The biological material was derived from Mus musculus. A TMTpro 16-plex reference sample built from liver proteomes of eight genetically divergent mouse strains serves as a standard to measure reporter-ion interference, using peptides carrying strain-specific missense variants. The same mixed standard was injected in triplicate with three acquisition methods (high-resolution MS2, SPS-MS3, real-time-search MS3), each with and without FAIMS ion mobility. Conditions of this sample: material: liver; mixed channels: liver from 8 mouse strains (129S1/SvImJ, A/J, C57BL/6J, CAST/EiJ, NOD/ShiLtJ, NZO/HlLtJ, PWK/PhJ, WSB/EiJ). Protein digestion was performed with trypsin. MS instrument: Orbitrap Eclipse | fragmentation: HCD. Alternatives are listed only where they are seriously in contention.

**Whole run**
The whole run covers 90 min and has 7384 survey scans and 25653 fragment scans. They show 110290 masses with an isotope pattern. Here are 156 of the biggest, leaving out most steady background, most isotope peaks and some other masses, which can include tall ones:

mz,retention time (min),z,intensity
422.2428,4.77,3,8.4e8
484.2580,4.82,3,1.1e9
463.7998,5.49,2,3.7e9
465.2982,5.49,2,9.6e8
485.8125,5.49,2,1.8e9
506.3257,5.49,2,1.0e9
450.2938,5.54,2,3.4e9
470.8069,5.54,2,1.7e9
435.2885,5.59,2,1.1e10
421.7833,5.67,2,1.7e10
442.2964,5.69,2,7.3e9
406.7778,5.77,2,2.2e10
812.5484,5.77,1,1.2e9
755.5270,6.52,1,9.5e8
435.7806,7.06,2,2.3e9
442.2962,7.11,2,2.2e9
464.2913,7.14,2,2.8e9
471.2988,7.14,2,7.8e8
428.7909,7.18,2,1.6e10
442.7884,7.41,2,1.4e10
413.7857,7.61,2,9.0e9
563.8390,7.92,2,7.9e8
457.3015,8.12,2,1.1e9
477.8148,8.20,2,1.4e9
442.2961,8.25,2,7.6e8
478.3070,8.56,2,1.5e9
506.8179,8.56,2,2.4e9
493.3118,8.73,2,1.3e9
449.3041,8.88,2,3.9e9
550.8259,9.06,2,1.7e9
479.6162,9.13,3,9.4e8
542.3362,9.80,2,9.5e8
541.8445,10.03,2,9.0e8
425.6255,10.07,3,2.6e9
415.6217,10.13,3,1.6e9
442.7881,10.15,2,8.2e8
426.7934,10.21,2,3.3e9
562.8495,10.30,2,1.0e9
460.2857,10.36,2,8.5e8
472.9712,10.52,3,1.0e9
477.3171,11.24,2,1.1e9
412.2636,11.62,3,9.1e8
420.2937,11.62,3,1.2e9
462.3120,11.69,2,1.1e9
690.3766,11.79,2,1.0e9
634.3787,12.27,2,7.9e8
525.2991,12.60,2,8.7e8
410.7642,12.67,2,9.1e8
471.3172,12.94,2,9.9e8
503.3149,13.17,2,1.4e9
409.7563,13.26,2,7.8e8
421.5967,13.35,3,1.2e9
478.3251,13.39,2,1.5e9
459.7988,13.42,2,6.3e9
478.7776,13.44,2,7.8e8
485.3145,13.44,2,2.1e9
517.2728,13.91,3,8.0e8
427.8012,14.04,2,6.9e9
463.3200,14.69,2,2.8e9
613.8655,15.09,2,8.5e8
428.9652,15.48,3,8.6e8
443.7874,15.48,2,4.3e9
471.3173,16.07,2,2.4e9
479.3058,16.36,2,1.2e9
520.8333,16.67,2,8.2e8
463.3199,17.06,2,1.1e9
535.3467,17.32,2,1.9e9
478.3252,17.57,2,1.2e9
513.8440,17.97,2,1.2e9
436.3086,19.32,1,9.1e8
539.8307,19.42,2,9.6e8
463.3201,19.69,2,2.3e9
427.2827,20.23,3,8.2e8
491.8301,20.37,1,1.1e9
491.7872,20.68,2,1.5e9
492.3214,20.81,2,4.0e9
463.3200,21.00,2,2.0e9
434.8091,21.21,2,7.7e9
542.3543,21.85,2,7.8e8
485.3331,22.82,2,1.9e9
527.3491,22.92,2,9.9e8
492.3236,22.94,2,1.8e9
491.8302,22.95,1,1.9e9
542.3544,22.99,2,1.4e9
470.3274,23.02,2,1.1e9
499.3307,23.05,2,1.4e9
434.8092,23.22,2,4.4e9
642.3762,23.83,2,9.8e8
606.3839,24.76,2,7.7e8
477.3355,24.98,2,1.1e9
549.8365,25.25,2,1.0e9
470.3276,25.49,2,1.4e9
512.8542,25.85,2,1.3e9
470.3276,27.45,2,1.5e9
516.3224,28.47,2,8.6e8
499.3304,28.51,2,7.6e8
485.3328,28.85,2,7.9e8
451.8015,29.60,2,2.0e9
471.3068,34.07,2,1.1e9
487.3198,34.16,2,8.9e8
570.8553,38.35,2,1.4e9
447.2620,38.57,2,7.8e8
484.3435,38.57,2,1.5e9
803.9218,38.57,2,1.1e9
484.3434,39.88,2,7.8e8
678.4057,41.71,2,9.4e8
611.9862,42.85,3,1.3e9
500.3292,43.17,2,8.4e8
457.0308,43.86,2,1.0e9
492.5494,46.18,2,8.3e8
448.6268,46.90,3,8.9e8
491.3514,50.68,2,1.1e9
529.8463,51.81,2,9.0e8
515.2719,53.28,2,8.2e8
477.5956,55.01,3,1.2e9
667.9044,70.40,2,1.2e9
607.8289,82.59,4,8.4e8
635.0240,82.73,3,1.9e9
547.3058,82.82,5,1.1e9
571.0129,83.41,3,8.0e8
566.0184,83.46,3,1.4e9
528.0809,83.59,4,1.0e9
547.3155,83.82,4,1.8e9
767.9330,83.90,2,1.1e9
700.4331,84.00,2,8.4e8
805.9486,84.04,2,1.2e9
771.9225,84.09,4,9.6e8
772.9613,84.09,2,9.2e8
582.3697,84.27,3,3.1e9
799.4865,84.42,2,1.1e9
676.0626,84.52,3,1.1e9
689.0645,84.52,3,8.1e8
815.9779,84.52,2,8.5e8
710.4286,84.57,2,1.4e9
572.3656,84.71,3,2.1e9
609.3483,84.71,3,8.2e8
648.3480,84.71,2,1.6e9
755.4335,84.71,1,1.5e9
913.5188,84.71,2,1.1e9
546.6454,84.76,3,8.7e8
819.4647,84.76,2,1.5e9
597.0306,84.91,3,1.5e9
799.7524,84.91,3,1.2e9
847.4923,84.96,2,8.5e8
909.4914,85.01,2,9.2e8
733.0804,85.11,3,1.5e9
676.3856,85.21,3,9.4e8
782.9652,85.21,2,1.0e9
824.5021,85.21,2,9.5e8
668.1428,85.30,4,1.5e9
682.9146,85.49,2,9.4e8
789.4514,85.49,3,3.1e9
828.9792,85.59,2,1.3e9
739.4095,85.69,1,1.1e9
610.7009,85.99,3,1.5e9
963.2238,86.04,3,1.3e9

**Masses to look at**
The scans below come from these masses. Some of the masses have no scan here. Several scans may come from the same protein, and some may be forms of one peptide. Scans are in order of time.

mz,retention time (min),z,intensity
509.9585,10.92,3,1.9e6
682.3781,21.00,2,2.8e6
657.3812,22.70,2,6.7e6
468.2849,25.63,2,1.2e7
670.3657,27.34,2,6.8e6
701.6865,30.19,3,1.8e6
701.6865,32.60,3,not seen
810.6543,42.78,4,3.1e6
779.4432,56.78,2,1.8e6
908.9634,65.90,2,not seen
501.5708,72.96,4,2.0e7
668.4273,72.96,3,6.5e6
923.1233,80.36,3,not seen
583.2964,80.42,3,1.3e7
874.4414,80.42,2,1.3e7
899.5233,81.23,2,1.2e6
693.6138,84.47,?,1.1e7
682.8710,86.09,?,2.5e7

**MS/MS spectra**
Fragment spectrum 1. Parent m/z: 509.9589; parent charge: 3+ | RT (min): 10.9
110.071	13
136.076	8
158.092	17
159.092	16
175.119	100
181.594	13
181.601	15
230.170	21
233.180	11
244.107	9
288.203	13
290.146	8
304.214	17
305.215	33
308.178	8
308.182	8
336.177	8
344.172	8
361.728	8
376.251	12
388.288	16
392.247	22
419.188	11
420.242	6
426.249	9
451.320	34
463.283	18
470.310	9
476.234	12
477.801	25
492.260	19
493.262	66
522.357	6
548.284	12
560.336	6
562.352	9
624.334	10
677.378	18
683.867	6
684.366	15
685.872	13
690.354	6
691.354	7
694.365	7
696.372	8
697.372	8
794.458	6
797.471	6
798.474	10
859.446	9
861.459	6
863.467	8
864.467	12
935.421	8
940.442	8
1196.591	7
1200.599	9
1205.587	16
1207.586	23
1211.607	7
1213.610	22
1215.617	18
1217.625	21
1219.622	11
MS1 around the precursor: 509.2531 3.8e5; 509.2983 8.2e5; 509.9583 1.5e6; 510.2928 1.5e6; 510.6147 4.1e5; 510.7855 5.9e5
Putative IDs:
- (tmtpro)-SAVDEDRK(tmtpro) | 0.90
Identified fragments:
110.071	13	unknown
136.076	8	unknown
158.092	17	unknown
159.092	16	unknown
175.119	100	unknown
181.594	13	unknown
181.601	15	unknown
230.170	21	unknown
233.180	11	unknown
244.107	9	unknown
288.203	13	unknown
290.146	8	unknown
304.214	17	y2²⁺
305.215	33	cleaved tag
308.178	8	unknown
308.182	8	unknown
336.177	8	unknown
344.172	8	unknown
361.728	8	y3²⁺
376.251	12	unknown
388.288	16	unknown
392.247	22	b1
419.188	11	unknown
420.242	6	unknown
426.249	9	y4²⁺
451.320	34	y1
463.283	18	b2
470.310	9	unknown
476.234	12	unknown
477.801	25	unknown
492.260	19	unknown
493.262	66	unknown
522.357	6	unknown
548.284	12	unknown
560.336	6	unknown
562.352	9	b3
624.334	10	unknown
677.378	18	b4
683.867	6	unknown
684.366	15	unknown
685.872	13	unknown
690.354	6	unknown
691.354	7	unknown
694.365	7	unknown
696.372	8	unknown
697.372	8	unknown
794.458	6	unknown
797.471	6	unknown
798.474	10	unknown
859.446	9	unknown
861.459	6	unknown
863.467	8	unknown
864.467	12	unknown
935.421	8	unknown
940.442	8	unknown
1196.591	7	unknown
1200.599	9	unknown
1205.587	16	unknown
1207.586	23	unknown
1211.607	7	unknown
1213.610	22	unknown
1215.617	18	unknown
1217.625	21	unknown
1219.622	11	unknown

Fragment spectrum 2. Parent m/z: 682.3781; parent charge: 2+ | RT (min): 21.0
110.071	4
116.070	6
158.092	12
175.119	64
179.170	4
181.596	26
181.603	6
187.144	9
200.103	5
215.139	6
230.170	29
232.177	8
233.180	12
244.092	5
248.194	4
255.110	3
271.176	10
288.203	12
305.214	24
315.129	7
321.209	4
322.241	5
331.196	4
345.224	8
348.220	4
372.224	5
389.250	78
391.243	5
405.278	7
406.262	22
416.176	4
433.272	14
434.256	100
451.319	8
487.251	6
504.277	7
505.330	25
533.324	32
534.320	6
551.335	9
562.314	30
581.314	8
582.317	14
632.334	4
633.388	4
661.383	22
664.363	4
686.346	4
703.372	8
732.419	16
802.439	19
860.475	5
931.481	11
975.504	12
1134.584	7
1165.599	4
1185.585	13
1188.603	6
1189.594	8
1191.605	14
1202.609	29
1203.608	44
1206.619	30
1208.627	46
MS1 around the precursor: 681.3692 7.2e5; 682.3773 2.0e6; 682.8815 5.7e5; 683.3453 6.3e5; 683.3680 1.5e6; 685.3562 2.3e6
Putative IDs:
- (tmtpro)-QEVAQDTLR | 0.99
Identified fragments:
110.071	4	unknown
116.070	6	unknown
158.092	12	y1-NH3
175.119	64	y1
179.170	4	unknown
181.596	26	unknown
181.603	6	unknown
187.144	9	unknown
200.103	5	unknown
215.139	6	unknown
230.170	29	unknown
232.177	8	unknown
233.180	12	unknown
244.092	5	unknown
248.194	4	unknown
255.110	3	unknown
271.176	10	y2-NH3
288.203	12	y2
305.214	24	cleaved tag
315.129	7	internal AQD
321.209	4	unknown
322.241	5	unknown
331.196	4	unknown
345.224	8	unknown
348.220	4	unknown
372.224	5	y3-NH3
389.250	78	y3
391.243	5	unknown
405.278	7	a1
406.262	22	unknown
416.176	4	internal AQDT
433.272	14	b1
434.256	100	unknown
451.319	8	unknown
487.251	6	y4-NH3
504.277	7	y4
505.330	25	unknown
533.324	32	unknown
534.320	6	a2
551.335	9	unknown
562.314	30	b2
581.314	8	unknown
582.317	14	unknown
632.334	4	y5
633.388	4	a3
661.383	22	b3
664.363	4	unknown
686.346	4	y6-NH3
703.372	8	y6
732.419	16	b4
802.439	19	y7
860.475	5	b5
931.481	11	y8
975.504	12	b6
1134.584	7	unknown
1165.599	4	unknown
1185.585	13	unknown
1188.603	6	unknown
1189.594	8	unknown
1191.605	14	unknown
1202.609	29	unknown
1203.608	44	unknown
1206.619	30	unknown
1208.627	46	unknown

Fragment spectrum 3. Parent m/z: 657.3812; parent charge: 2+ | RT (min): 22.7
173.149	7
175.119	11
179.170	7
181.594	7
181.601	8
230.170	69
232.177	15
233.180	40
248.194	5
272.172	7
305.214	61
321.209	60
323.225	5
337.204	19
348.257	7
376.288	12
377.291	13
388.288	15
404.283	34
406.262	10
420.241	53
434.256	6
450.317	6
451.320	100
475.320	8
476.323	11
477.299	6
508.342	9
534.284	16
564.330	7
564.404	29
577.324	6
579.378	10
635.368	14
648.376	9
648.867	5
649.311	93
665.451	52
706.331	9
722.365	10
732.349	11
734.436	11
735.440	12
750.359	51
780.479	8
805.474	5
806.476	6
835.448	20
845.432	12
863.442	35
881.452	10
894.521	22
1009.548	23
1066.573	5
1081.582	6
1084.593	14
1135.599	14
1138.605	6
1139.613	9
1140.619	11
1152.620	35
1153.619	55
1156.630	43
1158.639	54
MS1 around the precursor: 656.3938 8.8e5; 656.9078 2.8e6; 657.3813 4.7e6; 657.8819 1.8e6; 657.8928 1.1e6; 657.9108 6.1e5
Putative IDs:
- (tmtpro)-GGDDTLK(tmtpro) | 0.90
Identified fragments:
173.149	7	unknown
175.119	11	unknown
179.170	7	unknown
181.594	7	unknown
181.601	8	unknown
230.170	69	unknown
232.177	15	unknown
233.180	40	unknown
248.194	5	unknown
272.172	7	unknown
305.214	61	cleaved tag
321.209	60	unknown
323.225	5	unknown
337.204	19	unknown
348.257	7	unknown
376.288	12	unknown
377.291	13	unknown
388.288	15	unknown
404.283	34	unknown
406.262	10	unknown
420.241	53	unknown
434.256	6	unknown
450.317	6	unknown
451.320	100	y1
475.320	8	unknown
476.323	11	unknown
477.299	6	unknown
508.342	9	unknown
534.284	16	b3
564.330	7	unknown
564.404	29	y2
577.324	6	unknown
579.378	10	unknown
635.368	14	unknown
648.376	9	p-H2O²⁺
648.867	5	p-NH3²⁺
649.311	93	b4
665.451	52	y3
706.331	9	unknown
722.365	10	a5
732.349	11	b5-H2O
734.436	11	unknown
735.440	12	unknown
750.359	51	b5
780.479	8	y4
805.474	5	unknown
806.476	6	unknown
835.448	20	a6
845.432	12	b6-H2O
863.442	35	b6
881.452	10	unknown
894.521	22	unknown
1009.548	23	unknown
1066.573	5	unknown
1081.582	6	unknown
1084.593	14	unknown
1135.599	14	unknown
1138.605	6	unknown
1139.613	9	unknown
1140.619	11	unknown
1152.620	35	unknown
1153.619	55	unknown
1156.630	43	unknown
1158.639	54	unknown

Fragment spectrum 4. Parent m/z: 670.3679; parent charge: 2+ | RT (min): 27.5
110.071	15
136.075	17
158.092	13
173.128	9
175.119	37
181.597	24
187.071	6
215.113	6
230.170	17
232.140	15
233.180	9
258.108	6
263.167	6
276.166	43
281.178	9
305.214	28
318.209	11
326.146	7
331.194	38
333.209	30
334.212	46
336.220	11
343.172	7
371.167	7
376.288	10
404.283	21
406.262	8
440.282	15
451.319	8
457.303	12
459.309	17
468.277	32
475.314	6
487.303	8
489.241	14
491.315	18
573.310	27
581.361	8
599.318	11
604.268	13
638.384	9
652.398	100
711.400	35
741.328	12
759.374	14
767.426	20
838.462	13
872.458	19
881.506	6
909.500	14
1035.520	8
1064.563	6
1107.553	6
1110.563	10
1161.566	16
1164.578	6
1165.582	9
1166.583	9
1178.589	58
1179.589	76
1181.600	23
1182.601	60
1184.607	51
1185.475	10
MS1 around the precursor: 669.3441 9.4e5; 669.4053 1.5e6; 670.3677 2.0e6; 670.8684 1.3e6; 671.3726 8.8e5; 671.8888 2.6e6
Putative IDs:
- (tmtpro)-YLGEAAAQGR | 0.99
Identified fragments:
110.071	15	unknown
136.075	17	immonium Y
158.092	13	y1-NH3
173.128	9	unknown
175.119	37	y1
181.597	24	unknown
187.071	6	unknown
215.113	6	y2-NH3
230.170	17	unknown
232.140	15	y2
233.180	9	unknown
258.108	6	internal GEA
263.167	6	unknown
276.166	43	unknown
281.178	9	unknown
305.214	28	cleaved tag
318.209	11	unknown
326.146	7	unknown
331.194	38	unknown
333.209	30	unknown
334.212	46	unknown
336.220	11	unknown
343.172	7	y3-NH3
371.167	7	unknown
376.288	10	unknown
404.283	21	unknown
406.262	8	unknown
440.282	15	a1
451.319	8	unknown
457.303	12	unknown
459.309	17	unknown
468.277	32	b1
475.314	6	unknown
487.303	8	unknown
489.241	14	unknown
491.315	18	unknown
573.310	27	y6
581.361	8	b2
599.318	11	unknown
604.268	13	unknown
638.384	9	b3
652.398	100	unknown
711.400	35	unknown
741.328	12	unknown
759.374	14	y8
767.426	20	b4
838.462	13	b5
872.458	19	y9
881.506	6	a6
909.500	14	b6
1035.520	8	unknown
1064.563	6	unknown
1107.553	6	unknown
1110.563	10	unknown
1161.566	16	unknown
1164.578	6	unknown
1165.582	9	unknown
1166.583	9	unknown
1178.589	58	unknown
1179.589	76	unknown
1181.600	23	unknown
1182.601	60	unknown
1184.607	51	unknown
1185.475	10	unknown

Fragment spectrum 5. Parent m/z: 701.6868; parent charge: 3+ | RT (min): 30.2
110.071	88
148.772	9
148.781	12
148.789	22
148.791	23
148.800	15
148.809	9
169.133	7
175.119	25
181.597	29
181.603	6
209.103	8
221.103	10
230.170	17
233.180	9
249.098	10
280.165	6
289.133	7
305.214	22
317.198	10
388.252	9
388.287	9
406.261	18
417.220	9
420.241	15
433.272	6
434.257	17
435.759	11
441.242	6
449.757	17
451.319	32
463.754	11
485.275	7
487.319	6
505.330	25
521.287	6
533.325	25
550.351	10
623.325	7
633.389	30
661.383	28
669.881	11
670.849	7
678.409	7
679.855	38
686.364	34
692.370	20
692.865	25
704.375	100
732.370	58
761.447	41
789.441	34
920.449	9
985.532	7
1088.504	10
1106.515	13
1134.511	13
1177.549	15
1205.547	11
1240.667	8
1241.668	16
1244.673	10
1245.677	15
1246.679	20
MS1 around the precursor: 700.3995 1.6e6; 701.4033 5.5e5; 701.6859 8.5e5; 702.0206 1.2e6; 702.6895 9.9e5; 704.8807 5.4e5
Putative IDs: none found

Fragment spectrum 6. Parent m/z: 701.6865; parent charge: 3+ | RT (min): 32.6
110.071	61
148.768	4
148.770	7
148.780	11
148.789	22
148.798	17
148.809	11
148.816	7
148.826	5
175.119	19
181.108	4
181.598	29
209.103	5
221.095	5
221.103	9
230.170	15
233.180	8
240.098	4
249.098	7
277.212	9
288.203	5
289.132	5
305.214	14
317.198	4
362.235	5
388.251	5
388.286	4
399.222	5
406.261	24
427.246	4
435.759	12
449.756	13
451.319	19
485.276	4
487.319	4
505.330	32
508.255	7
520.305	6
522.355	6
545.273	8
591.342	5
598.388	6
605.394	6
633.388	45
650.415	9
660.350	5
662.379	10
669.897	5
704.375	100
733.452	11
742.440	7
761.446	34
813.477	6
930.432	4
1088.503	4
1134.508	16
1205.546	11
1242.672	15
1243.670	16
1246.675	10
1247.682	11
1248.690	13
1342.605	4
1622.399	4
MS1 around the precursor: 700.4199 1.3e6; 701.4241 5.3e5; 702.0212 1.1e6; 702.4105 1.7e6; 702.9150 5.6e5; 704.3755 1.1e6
Putative IDs:
- (tmtpro)-TVQQHAGET(fo)DPVTTMR | 0.85
- other | 0.15
Identified fragments:
110.071	61	immonium H
148.768	4	unknown
148.770	7	unknown
148.780	11	unknown
148.789	22	unknown
148.798	17	unknown
148.809	11	unknown
148.816	7	unknown
148.826	5	unknown
175.119	19	y1
181.108	4	internal HA-CO
181.598	29	unknown
209.103	5	internal HA
221.095	5	unknown
221.103	9	unknown
230.170	15	unknown
233.180	8	unknown
240.098	4	unknown
249.098	7	unknown
277.212	9	unknown
288.203	5	unknown
289.132	5	y2-NH3
305.214	14	cleaved tag
317.198	4	unknown
362.235	5	unknown
388.251	5	unknown
388.286	4	unknown
399.222	5	internal PVTT
406.261	24	b1
427.246	4	unknown
435.759	12	unknown
449.756	13	b5²⁺
451.319	19	unknown
485.276	4	b6²⁺
487.319	4	b2-H2O
505.330	32	b2
508.255	7	y4
520.305	6	unknown
522.355	6	unknown
545.273	8	unknown
591.342	5	unknown
598.388	6	unknown
605.394	6	a3
633.388	45	b3
650.415	9	unknown
660.350	5	unknown
662.379	10	unknown
669.897	5	unknown
704.375	100	y6
733.452	11	a4
742.440	7	unknown
761.446	34	b4
813.477	6	unknown
930.432	4	y8-H2O
1088.503	4	unknown
1134.508	16	y10
1205.546	11	y11
1242.672	15	unknown
1243.670	16	unknown
1246.675	10	unknown
1247.682	11	unknown
1248.690	13	unknown
1342.605	4	y12
1622.399	4	unknown

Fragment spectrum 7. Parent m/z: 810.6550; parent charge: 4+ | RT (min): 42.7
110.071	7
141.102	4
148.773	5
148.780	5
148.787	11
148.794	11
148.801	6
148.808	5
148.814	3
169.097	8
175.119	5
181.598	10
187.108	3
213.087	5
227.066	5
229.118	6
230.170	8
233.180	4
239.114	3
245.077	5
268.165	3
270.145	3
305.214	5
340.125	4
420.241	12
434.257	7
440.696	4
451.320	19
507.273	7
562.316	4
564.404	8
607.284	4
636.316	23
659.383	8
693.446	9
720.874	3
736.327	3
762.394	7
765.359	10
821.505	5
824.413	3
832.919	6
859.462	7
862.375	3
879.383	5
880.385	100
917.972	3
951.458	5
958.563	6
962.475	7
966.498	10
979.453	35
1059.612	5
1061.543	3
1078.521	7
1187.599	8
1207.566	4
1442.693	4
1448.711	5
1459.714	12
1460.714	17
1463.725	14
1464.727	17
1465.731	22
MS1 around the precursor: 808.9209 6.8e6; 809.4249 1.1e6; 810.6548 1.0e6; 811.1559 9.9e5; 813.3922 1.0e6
Putative IDs:
- (tmtpro)-DSEEDVVETPAVSHDEHTHQEIK(tmtpro) | 0.99
Identified fragments:
110.071	7	immonium H
141.102	4	internal PA-CO
148.773	5	unknown
148.780	5	unknown
148.787	11	unknown
148.794	11	unknown
148.801	6	unknown
148.808	5	unknown
148.814	3	unknown
169.097	8	internal PA
175.119	5	unknown
181.598	10	unknown
187.108	3	internal VS
213.087	5	unknown
227.066	5	internal ED-H2O
229.118	6	internal VE
230.170	8	unknown
233.180	4	unknown
239.114	3	internal HT
245.077	5	internal ED
268.165	3	internal PAV
270.145	3	internal TPA
305.214	5	cleaved tag
340.125	4	internal SHD
420.241	12	b1
434.257	7	unknown
440.696	4	unknown
451.320	19	y1
507.273	7	b2
562.316	4	unknown
564.404	8	y2
607.284	4	internal PAVSHD
636.316	23	b3
659.383	8	unknown
693.446	9	y3
720.874	3	y9²⁺
736.327	3	unknown
762.394	7	unknown
765.359	10	b4
821.505	5	y4
824.413	3	y11-NH3²⁺
832.919	6	y11²⁺
859.462	7	unknown
862.375	3	b5-H2O
879.383	5	unknown
880.385	100	b5
917.972	3	y13²⁺
951.458	5	a6
958.563	6	y5
962.475	7	unknown
966.498	10	y14²⁺
979.453	35	b6
1059.612	5	y6
1061.543	3	unknown
1078.521	7	b7
1187.599	8	unknown
1207.566	4	b8
1442.693	4	unknown
1448.711	5	unknown
1459.714	12	unknown
1460.714	17	unknown
1463.725	14	unknown
1464.727	17	unknown
1465.731	22	unknown

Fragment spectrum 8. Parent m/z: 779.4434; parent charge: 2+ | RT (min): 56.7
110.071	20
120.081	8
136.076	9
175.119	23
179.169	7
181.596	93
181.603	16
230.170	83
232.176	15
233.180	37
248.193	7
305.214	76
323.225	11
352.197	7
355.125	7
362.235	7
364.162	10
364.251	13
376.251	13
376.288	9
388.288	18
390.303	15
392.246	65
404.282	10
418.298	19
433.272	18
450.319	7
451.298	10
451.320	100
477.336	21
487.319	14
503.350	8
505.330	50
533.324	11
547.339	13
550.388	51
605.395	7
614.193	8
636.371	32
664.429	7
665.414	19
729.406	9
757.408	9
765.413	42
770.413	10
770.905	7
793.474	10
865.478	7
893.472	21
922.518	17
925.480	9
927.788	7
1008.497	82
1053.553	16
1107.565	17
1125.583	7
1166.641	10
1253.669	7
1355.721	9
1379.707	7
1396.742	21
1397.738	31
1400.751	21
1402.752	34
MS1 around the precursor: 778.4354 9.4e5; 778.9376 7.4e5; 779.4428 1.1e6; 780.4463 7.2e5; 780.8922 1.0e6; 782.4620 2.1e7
Putative IDs:
- (tmtpro)-SLMEQDVK(tmtpro) | 0.99
Identified fragments:
110.071	20	unknown
120.081	8	unknown
136.076	9	unknown
175.119	23	unknown
179.169	7	unknown
181.596	93	unknown
181.603	16	unknown
230.170	83	unknown
232.176	15	unknown
233.180	37	unknown
248.193	7	unknown
305.214	76	cleaved tag
323.225	11	unknown
352.197	7	unknown
355.125	7	unknown
362.235	7	unknown
364.162	10	unknown
364.251	13	a1
376.251	13	unknown
376.288	9	unknown
388.288	18	unknown
390.303	15	unknown
392.246	65	b1
404.282	10	unknown
418.298	19	unknown
433.272	18	unknown
450.319	7	unknown
451.298	10	unknown
451.320	100	y1
477.336	21	a2
487.319	14	b2-H2O
503.350	8	unknown
505.330	50	b2
533.324	11	unknown
547.339	13	unknown
550.388	51	y2
605.395	7	unknown
614.193	8	unknown
636.371	32	b3
664.429	7	unknown
665.414	19	y3
729.406	9	unknown
757.408	9	unknown
765.413	42	b4
770.413	10	unknown
770.905	7	unknown
793.474	10	y4
865.478	7	a5
893.472	21	b5
922.518	17	y5
925.480	9	unknown
927.788	7	unknown
1008.497	82	b6
1053.553	16	y6
1107.565	17	b7
1125.583	7	unknown
1166.641	10	y7
1253.669	7	unknown
1355.721	9	unknown
1379.707	7	unknown
1396.742	21	unknown
1397.738	31	unknown
1400.751	21	unknown
1402.752	34	unknown

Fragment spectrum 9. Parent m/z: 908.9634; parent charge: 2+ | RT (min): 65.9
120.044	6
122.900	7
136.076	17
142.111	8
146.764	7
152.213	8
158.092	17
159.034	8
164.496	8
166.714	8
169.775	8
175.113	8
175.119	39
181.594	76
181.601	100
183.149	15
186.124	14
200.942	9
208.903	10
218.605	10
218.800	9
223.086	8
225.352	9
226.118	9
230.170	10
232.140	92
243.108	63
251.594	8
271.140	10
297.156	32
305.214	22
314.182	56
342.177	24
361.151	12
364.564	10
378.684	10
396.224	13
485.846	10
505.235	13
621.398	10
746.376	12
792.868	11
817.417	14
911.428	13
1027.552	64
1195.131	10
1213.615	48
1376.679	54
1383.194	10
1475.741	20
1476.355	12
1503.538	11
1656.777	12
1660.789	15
Putative IDs: not identified

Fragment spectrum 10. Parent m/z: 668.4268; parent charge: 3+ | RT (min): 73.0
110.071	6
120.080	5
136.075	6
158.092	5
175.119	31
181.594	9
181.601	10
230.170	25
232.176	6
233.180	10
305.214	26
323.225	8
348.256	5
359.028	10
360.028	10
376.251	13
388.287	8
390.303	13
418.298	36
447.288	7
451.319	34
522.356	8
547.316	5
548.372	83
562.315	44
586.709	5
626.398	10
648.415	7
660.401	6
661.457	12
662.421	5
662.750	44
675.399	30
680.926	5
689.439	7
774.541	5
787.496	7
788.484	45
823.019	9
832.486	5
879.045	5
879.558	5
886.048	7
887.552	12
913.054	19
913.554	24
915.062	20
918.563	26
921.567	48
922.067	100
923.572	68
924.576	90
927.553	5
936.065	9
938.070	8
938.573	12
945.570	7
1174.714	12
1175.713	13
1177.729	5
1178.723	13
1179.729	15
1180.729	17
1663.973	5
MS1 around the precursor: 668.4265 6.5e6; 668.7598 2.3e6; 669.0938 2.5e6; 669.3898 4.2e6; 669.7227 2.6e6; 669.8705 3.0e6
Putative IDs:
- (tmtpro)-LREELK(tmtpro)PVALAR | 0.99
Identified fragments:
110.071	6	unknown
120.080	5	unknown
136.075	6	unknown
158.092	5	y1-NH3
175.119	31	y1
181.594	9	unknown
181.601	10	unknown
230.170	25	unknown
232.176	6	unknown
233.180	10	unknown
305.214	26	cleaved tag
323.225	8	unknown
348.256	5	unknown
359.028	10	unknown
360.028	10	unknown
376.251	13	unknown
388.287	8	unknown
390.303	13	a1
418.298	36	b1
447.288	7	unknown
451.319	34	unknown
522.356	8	unknown
547.316	5	unknown
548.372	83	unknown
562.315	44	unknown
586.709	5	unknown
626.398	10	y6
648.415	7	unknown
660.401	6	unknown
661.457	12	unknown
662.421	5	p-H2O³⁺
662.750	44	p-NH3³⁺
675.399	30	unknown
680.926	5	b6-NH3²⁺
689.439	7	b6²⁺
774.541	5	unknown
787.496	7	b8²⁺
788.484	45	unknown
823.019	9	b9²⁺
832.486	5	b4
879.045	5	unknown
879.558	5	b10²⁺
886.048	7	unknown
887.552	12	unknown
913.054	19	unknown
913.554	24	unknown
915.062	20	unknown
918.563	26	unknown
921.567	48	unknown
922.067	100	unknown
923.572	68	unknown
924.576	90	unknown
927.553	5	b5-H2O
936.065	9	unknown
938.070	8	unknown
938.573	12	unknown
945.570	7	b5
1174.714	12	unknown
1175.713	13	unknown
1177.729	5	unknown
1178.723	13	unknown
1179.729	15	unknown
1180.729	17	unknown
1663.973	5	unknown

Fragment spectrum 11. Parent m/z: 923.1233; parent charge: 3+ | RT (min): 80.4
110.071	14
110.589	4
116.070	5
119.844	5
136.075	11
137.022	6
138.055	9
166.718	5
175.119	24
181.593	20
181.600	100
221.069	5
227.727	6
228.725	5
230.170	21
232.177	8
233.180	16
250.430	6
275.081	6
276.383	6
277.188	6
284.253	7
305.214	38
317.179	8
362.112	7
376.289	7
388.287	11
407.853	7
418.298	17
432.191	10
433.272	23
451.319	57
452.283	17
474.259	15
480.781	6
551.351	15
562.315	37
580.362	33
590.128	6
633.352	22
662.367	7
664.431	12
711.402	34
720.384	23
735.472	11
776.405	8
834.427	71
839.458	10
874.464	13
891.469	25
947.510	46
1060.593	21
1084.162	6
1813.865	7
Putative IDs:
- (tmtpro)-QEASNLLQESNC(cam)SQYMEK(tmtpro) | 0.99
Identified fragments:
110.071	14	unknown
110.589	4	unknown
116.070	5	unknown
119.844	5	unknown
136.075	11	immonium Y
137.022	6	unknown
138.055	9	unknown
166.718	5	unknown
175.119	24	unknown
181.593	20	unknown
181.600	100	unknown
221.069	5	unknown
227.727	6	unknown
228.725	5	unknown
230.170	21	unknown
232.177	8	unknown
233.180	16	unknown
250.430	6	unknown
275.081	6	internal NC(cam)
276.383	6	unknown
277.188	6	unknown
284.253	7	unknown
305.214	38	cleaved tag
317.179	8	unknown
362.112	7	internal SNC(cam)
376.289	7	unknown
388.287	11	unknown
407.853	7	unknown
418.298	17	unknown
432.191	10	unknown
433.272	23	b1
451.319	57	y1
452.283	17	unknown
474.259	15	unknown
480.781	6	unknown
551.351	15	unknown
562.315	37	b2
580.362	33	y2
590.128	6	unknown
633.352	22	b3
662.367	7	unknown
664.431	12	unknown
711.402	34	y3
720.384	23	b4
735.472	11	unknown
776.405	8	unknown
834.427	71	b5
839.458	10	unknown
874.464	13	y4
891.469	25	unknown
947.510	46	b6
1060.593	21	b7
1084.162	6	unknown
1813.865	7	unknown

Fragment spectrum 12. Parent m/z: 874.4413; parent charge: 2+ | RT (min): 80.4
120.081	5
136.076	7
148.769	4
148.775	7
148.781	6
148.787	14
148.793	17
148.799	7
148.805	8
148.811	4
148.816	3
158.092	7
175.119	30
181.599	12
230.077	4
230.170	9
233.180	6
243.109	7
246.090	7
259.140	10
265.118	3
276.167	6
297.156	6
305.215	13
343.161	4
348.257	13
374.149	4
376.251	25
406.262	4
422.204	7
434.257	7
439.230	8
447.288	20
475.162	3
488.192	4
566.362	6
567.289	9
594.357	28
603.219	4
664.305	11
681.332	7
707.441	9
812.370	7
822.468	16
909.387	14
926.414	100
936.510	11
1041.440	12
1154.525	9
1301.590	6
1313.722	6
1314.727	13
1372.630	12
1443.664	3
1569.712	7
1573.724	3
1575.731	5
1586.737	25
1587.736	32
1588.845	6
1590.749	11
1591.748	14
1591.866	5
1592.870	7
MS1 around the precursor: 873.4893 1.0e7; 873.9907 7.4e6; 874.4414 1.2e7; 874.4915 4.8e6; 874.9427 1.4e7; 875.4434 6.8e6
Putative IDs:
- (tmtpro)-AAFIDNMNQYTR | 0.99
Identified fragments:
120.081	5	immonium F
136.076	7	immonium Y
148.769	4	unknown
148.775	7	unknown
148.781	6	unknown
148.787	14	unknown
148.793	17	unknown
148.799	7	unknown
148.805	8	unknown
148.811	4	unknown
148.816	3	unknown
158.092	7	y1-NH3
175.119	30	y1
181.599	12	unknown
230.077	4	internal DN
230.170	9	unknown
233.180	6	unknown
243.109	7	internal NQ
246.090	7	internal NM
259.140	10	y2-NH3
265.118	3	internal YT
276.167	6	y2
297.156	6	unknown
305.215	13	cleaved tag
343.161	4	internal IDN
348.257	13	a1
374.149	4	internal MNQ
376.251	25	b1
406.262	4	unknown
422.204	7	y3-NH3
434.257	7	unknown
439.230	8	y3
447.288	20	b2
475.162	3	internal DNMN
488.192	4	internal NMNQ
566.362	6	a3
567.289	9	y4
594.357	28	b3
603.219	4	unknown
664.305	11	y5-NH3
681.332	7	y5
707.441	9	b4
812.370	7	y6
822.468	16	b5
909.387	14	y7-NH3
926.414	100	y7
936.510	11	b6
1041.440	12	y8
1154.525	9	y9
1301.590	6	y10
1313.722	6	unknown
1314.727	13	unknown
1372.630	12	y11
1443.664	3	unknown
1569.712	7	unknown
1573.724	3	unknown
1575.731	5	unknown
1586.737	25	unknown
1587.736	32	unknown
1588.845	6	unknown
1590.749	11	unknown
1591.748	14	unknown
1591.866	5	unknown
1592.870	7	unknown

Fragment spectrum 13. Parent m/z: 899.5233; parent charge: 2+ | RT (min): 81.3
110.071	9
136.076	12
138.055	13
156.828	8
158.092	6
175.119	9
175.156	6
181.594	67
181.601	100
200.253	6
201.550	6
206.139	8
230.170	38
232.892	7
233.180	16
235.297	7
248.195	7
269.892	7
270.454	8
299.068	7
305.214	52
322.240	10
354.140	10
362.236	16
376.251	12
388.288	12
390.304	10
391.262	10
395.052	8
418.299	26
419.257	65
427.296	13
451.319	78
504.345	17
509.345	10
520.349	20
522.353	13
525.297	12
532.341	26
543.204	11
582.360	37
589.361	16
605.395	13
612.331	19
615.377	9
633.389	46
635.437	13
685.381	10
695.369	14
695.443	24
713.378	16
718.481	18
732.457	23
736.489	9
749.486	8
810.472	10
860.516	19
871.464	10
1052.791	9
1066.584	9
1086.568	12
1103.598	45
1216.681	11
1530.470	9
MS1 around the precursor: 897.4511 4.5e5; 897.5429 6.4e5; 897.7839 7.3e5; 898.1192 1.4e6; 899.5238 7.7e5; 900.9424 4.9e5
Putative IDs:
- (tmtpro)-NLTVQQDIMK(tmtpro) | 0.99
Identified fragments:
110.071	9	unknown
136.076	12	unknown
138.055	13	unknown
156.828	8	unknown
158.092	6	unknown
175.119	9	unknown
175.156	6	unknown
181.594	67	unknown
181.601	100	unknown
200.253	6	unknown
201.550	6	unknown
206.139	8	unknown
230.170	38	unknown
232.892	7	unknown
233.180	16	unknown
235.297	7	unknown
248.195	7	unknown
269.892	7	unknown
270.454	8	unknown
299.068	7	unknown
305.214	52	cleaved tag
322.240	10	unknown
354.140	10	unknown
362.236	16	unknown
376.251	12	unknown
388.288	12	unknown
390.304	10	unknown
391.262	10	a1
395.052	8	unknown
418.299	26	unknown
419.257	65	b1
427.296	13	unknown
451.319	78	y1
504.345	17	a2
509.345	10	unknown
520.349	20	unknown
522.353	13	unknown
525.297	12	unknown
532.341	26	b2
543.204	11	unknown
582.360	37	y2
589.361	16	unknown
605.395	13	a3
612.331	19	unknown
615.377	9	b3-H2O
633.389	46	b3
635.437	13	unknown
685.381	10	unknown
695.369	14	unknown
695.443	24	y3
713.378	16	unknown
718.481	18	unknown
732.457	23	b4
736.489	9	unknown
749.486	8	unknown
810.472	10	y4
860.516	19	b5
871.464	10	unknown
1052.791	9	unknown
1066.584	9	y6
1086.568	12	b7-NH3
1103.598	45	b7
1216.681	11	b8
1530.470	9	unknown

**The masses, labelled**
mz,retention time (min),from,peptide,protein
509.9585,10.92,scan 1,(tmtpro)-SAVDEDRK(tmtpro),Cul2
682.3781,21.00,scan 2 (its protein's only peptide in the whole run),(tmtpro)-QEVAQDTLR,Tor1aip2 (rests on one peptide)
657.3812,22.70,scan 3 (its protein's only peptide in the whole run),(tmtpro)-GGDDTLK(tmtpro),Wdr70 (rests on one peptide)
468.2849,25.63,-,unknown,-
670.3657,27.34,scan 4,(tmtpro)-YLGEAAAQGR,Gls2
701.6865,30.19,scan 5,unknown,-
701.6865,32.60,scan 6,(tmtpro)-TVQQHAGET(fo)DPVTTMR,Hagh
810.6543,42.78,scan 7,(tmtpro)-DSEEDVVETPAVSHDEHTHQEIK(tmtpro),Dbt
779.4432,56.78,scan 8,(tmtpro)-SLMEQDVK(tmtpro),Fermt2
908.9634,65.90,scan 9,unknown,-
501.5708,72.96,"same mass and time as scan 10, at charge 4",(tmtpro)-LREELK(tmtpro)PVALAR,Dbt
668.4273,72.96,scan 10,(tmtpro)-LREELK(tmtpro)PVALAR,Dbt
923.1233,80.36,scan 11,(tmtpro)-QEASNLLQESNC(cam)SQYMEK(tmtpro),Cul2
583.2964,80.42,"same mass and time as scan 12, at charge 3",(tmtpro)-AAFIDNMNQYTR,Kyat3
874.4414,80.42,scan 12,(tmtpro)-AAFIDNMNQYTR,Kyat3
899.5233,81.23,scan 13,(tmtpro)-NLTVQQDIMK(tmtpro),Hagh
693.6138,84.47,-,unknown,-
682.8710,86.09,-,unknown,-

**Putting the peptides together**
- Scans 1 and 11: 2 peptides of Cullin-2 (Cul2, Q9D4H8). These scans cover residues 221-238 and 670-677 of its 745 residues.
- Scans 6 and 13: 2 peptides of Hydroxyacylglutathione hydrolase, mitochondrial (Hagh, Q99KB8). These scans cover residues 42-51 and 280-295 of its 309 residues.
- Scans 7 and 10: 2 peptides of Lipoamide acyltransferase component of branched-chain alpha-keto acid dehydrogenase complex, mitochondrial (Dbt, P53395). These scans cover residues 145-167 and 290-301 of its 482 residues.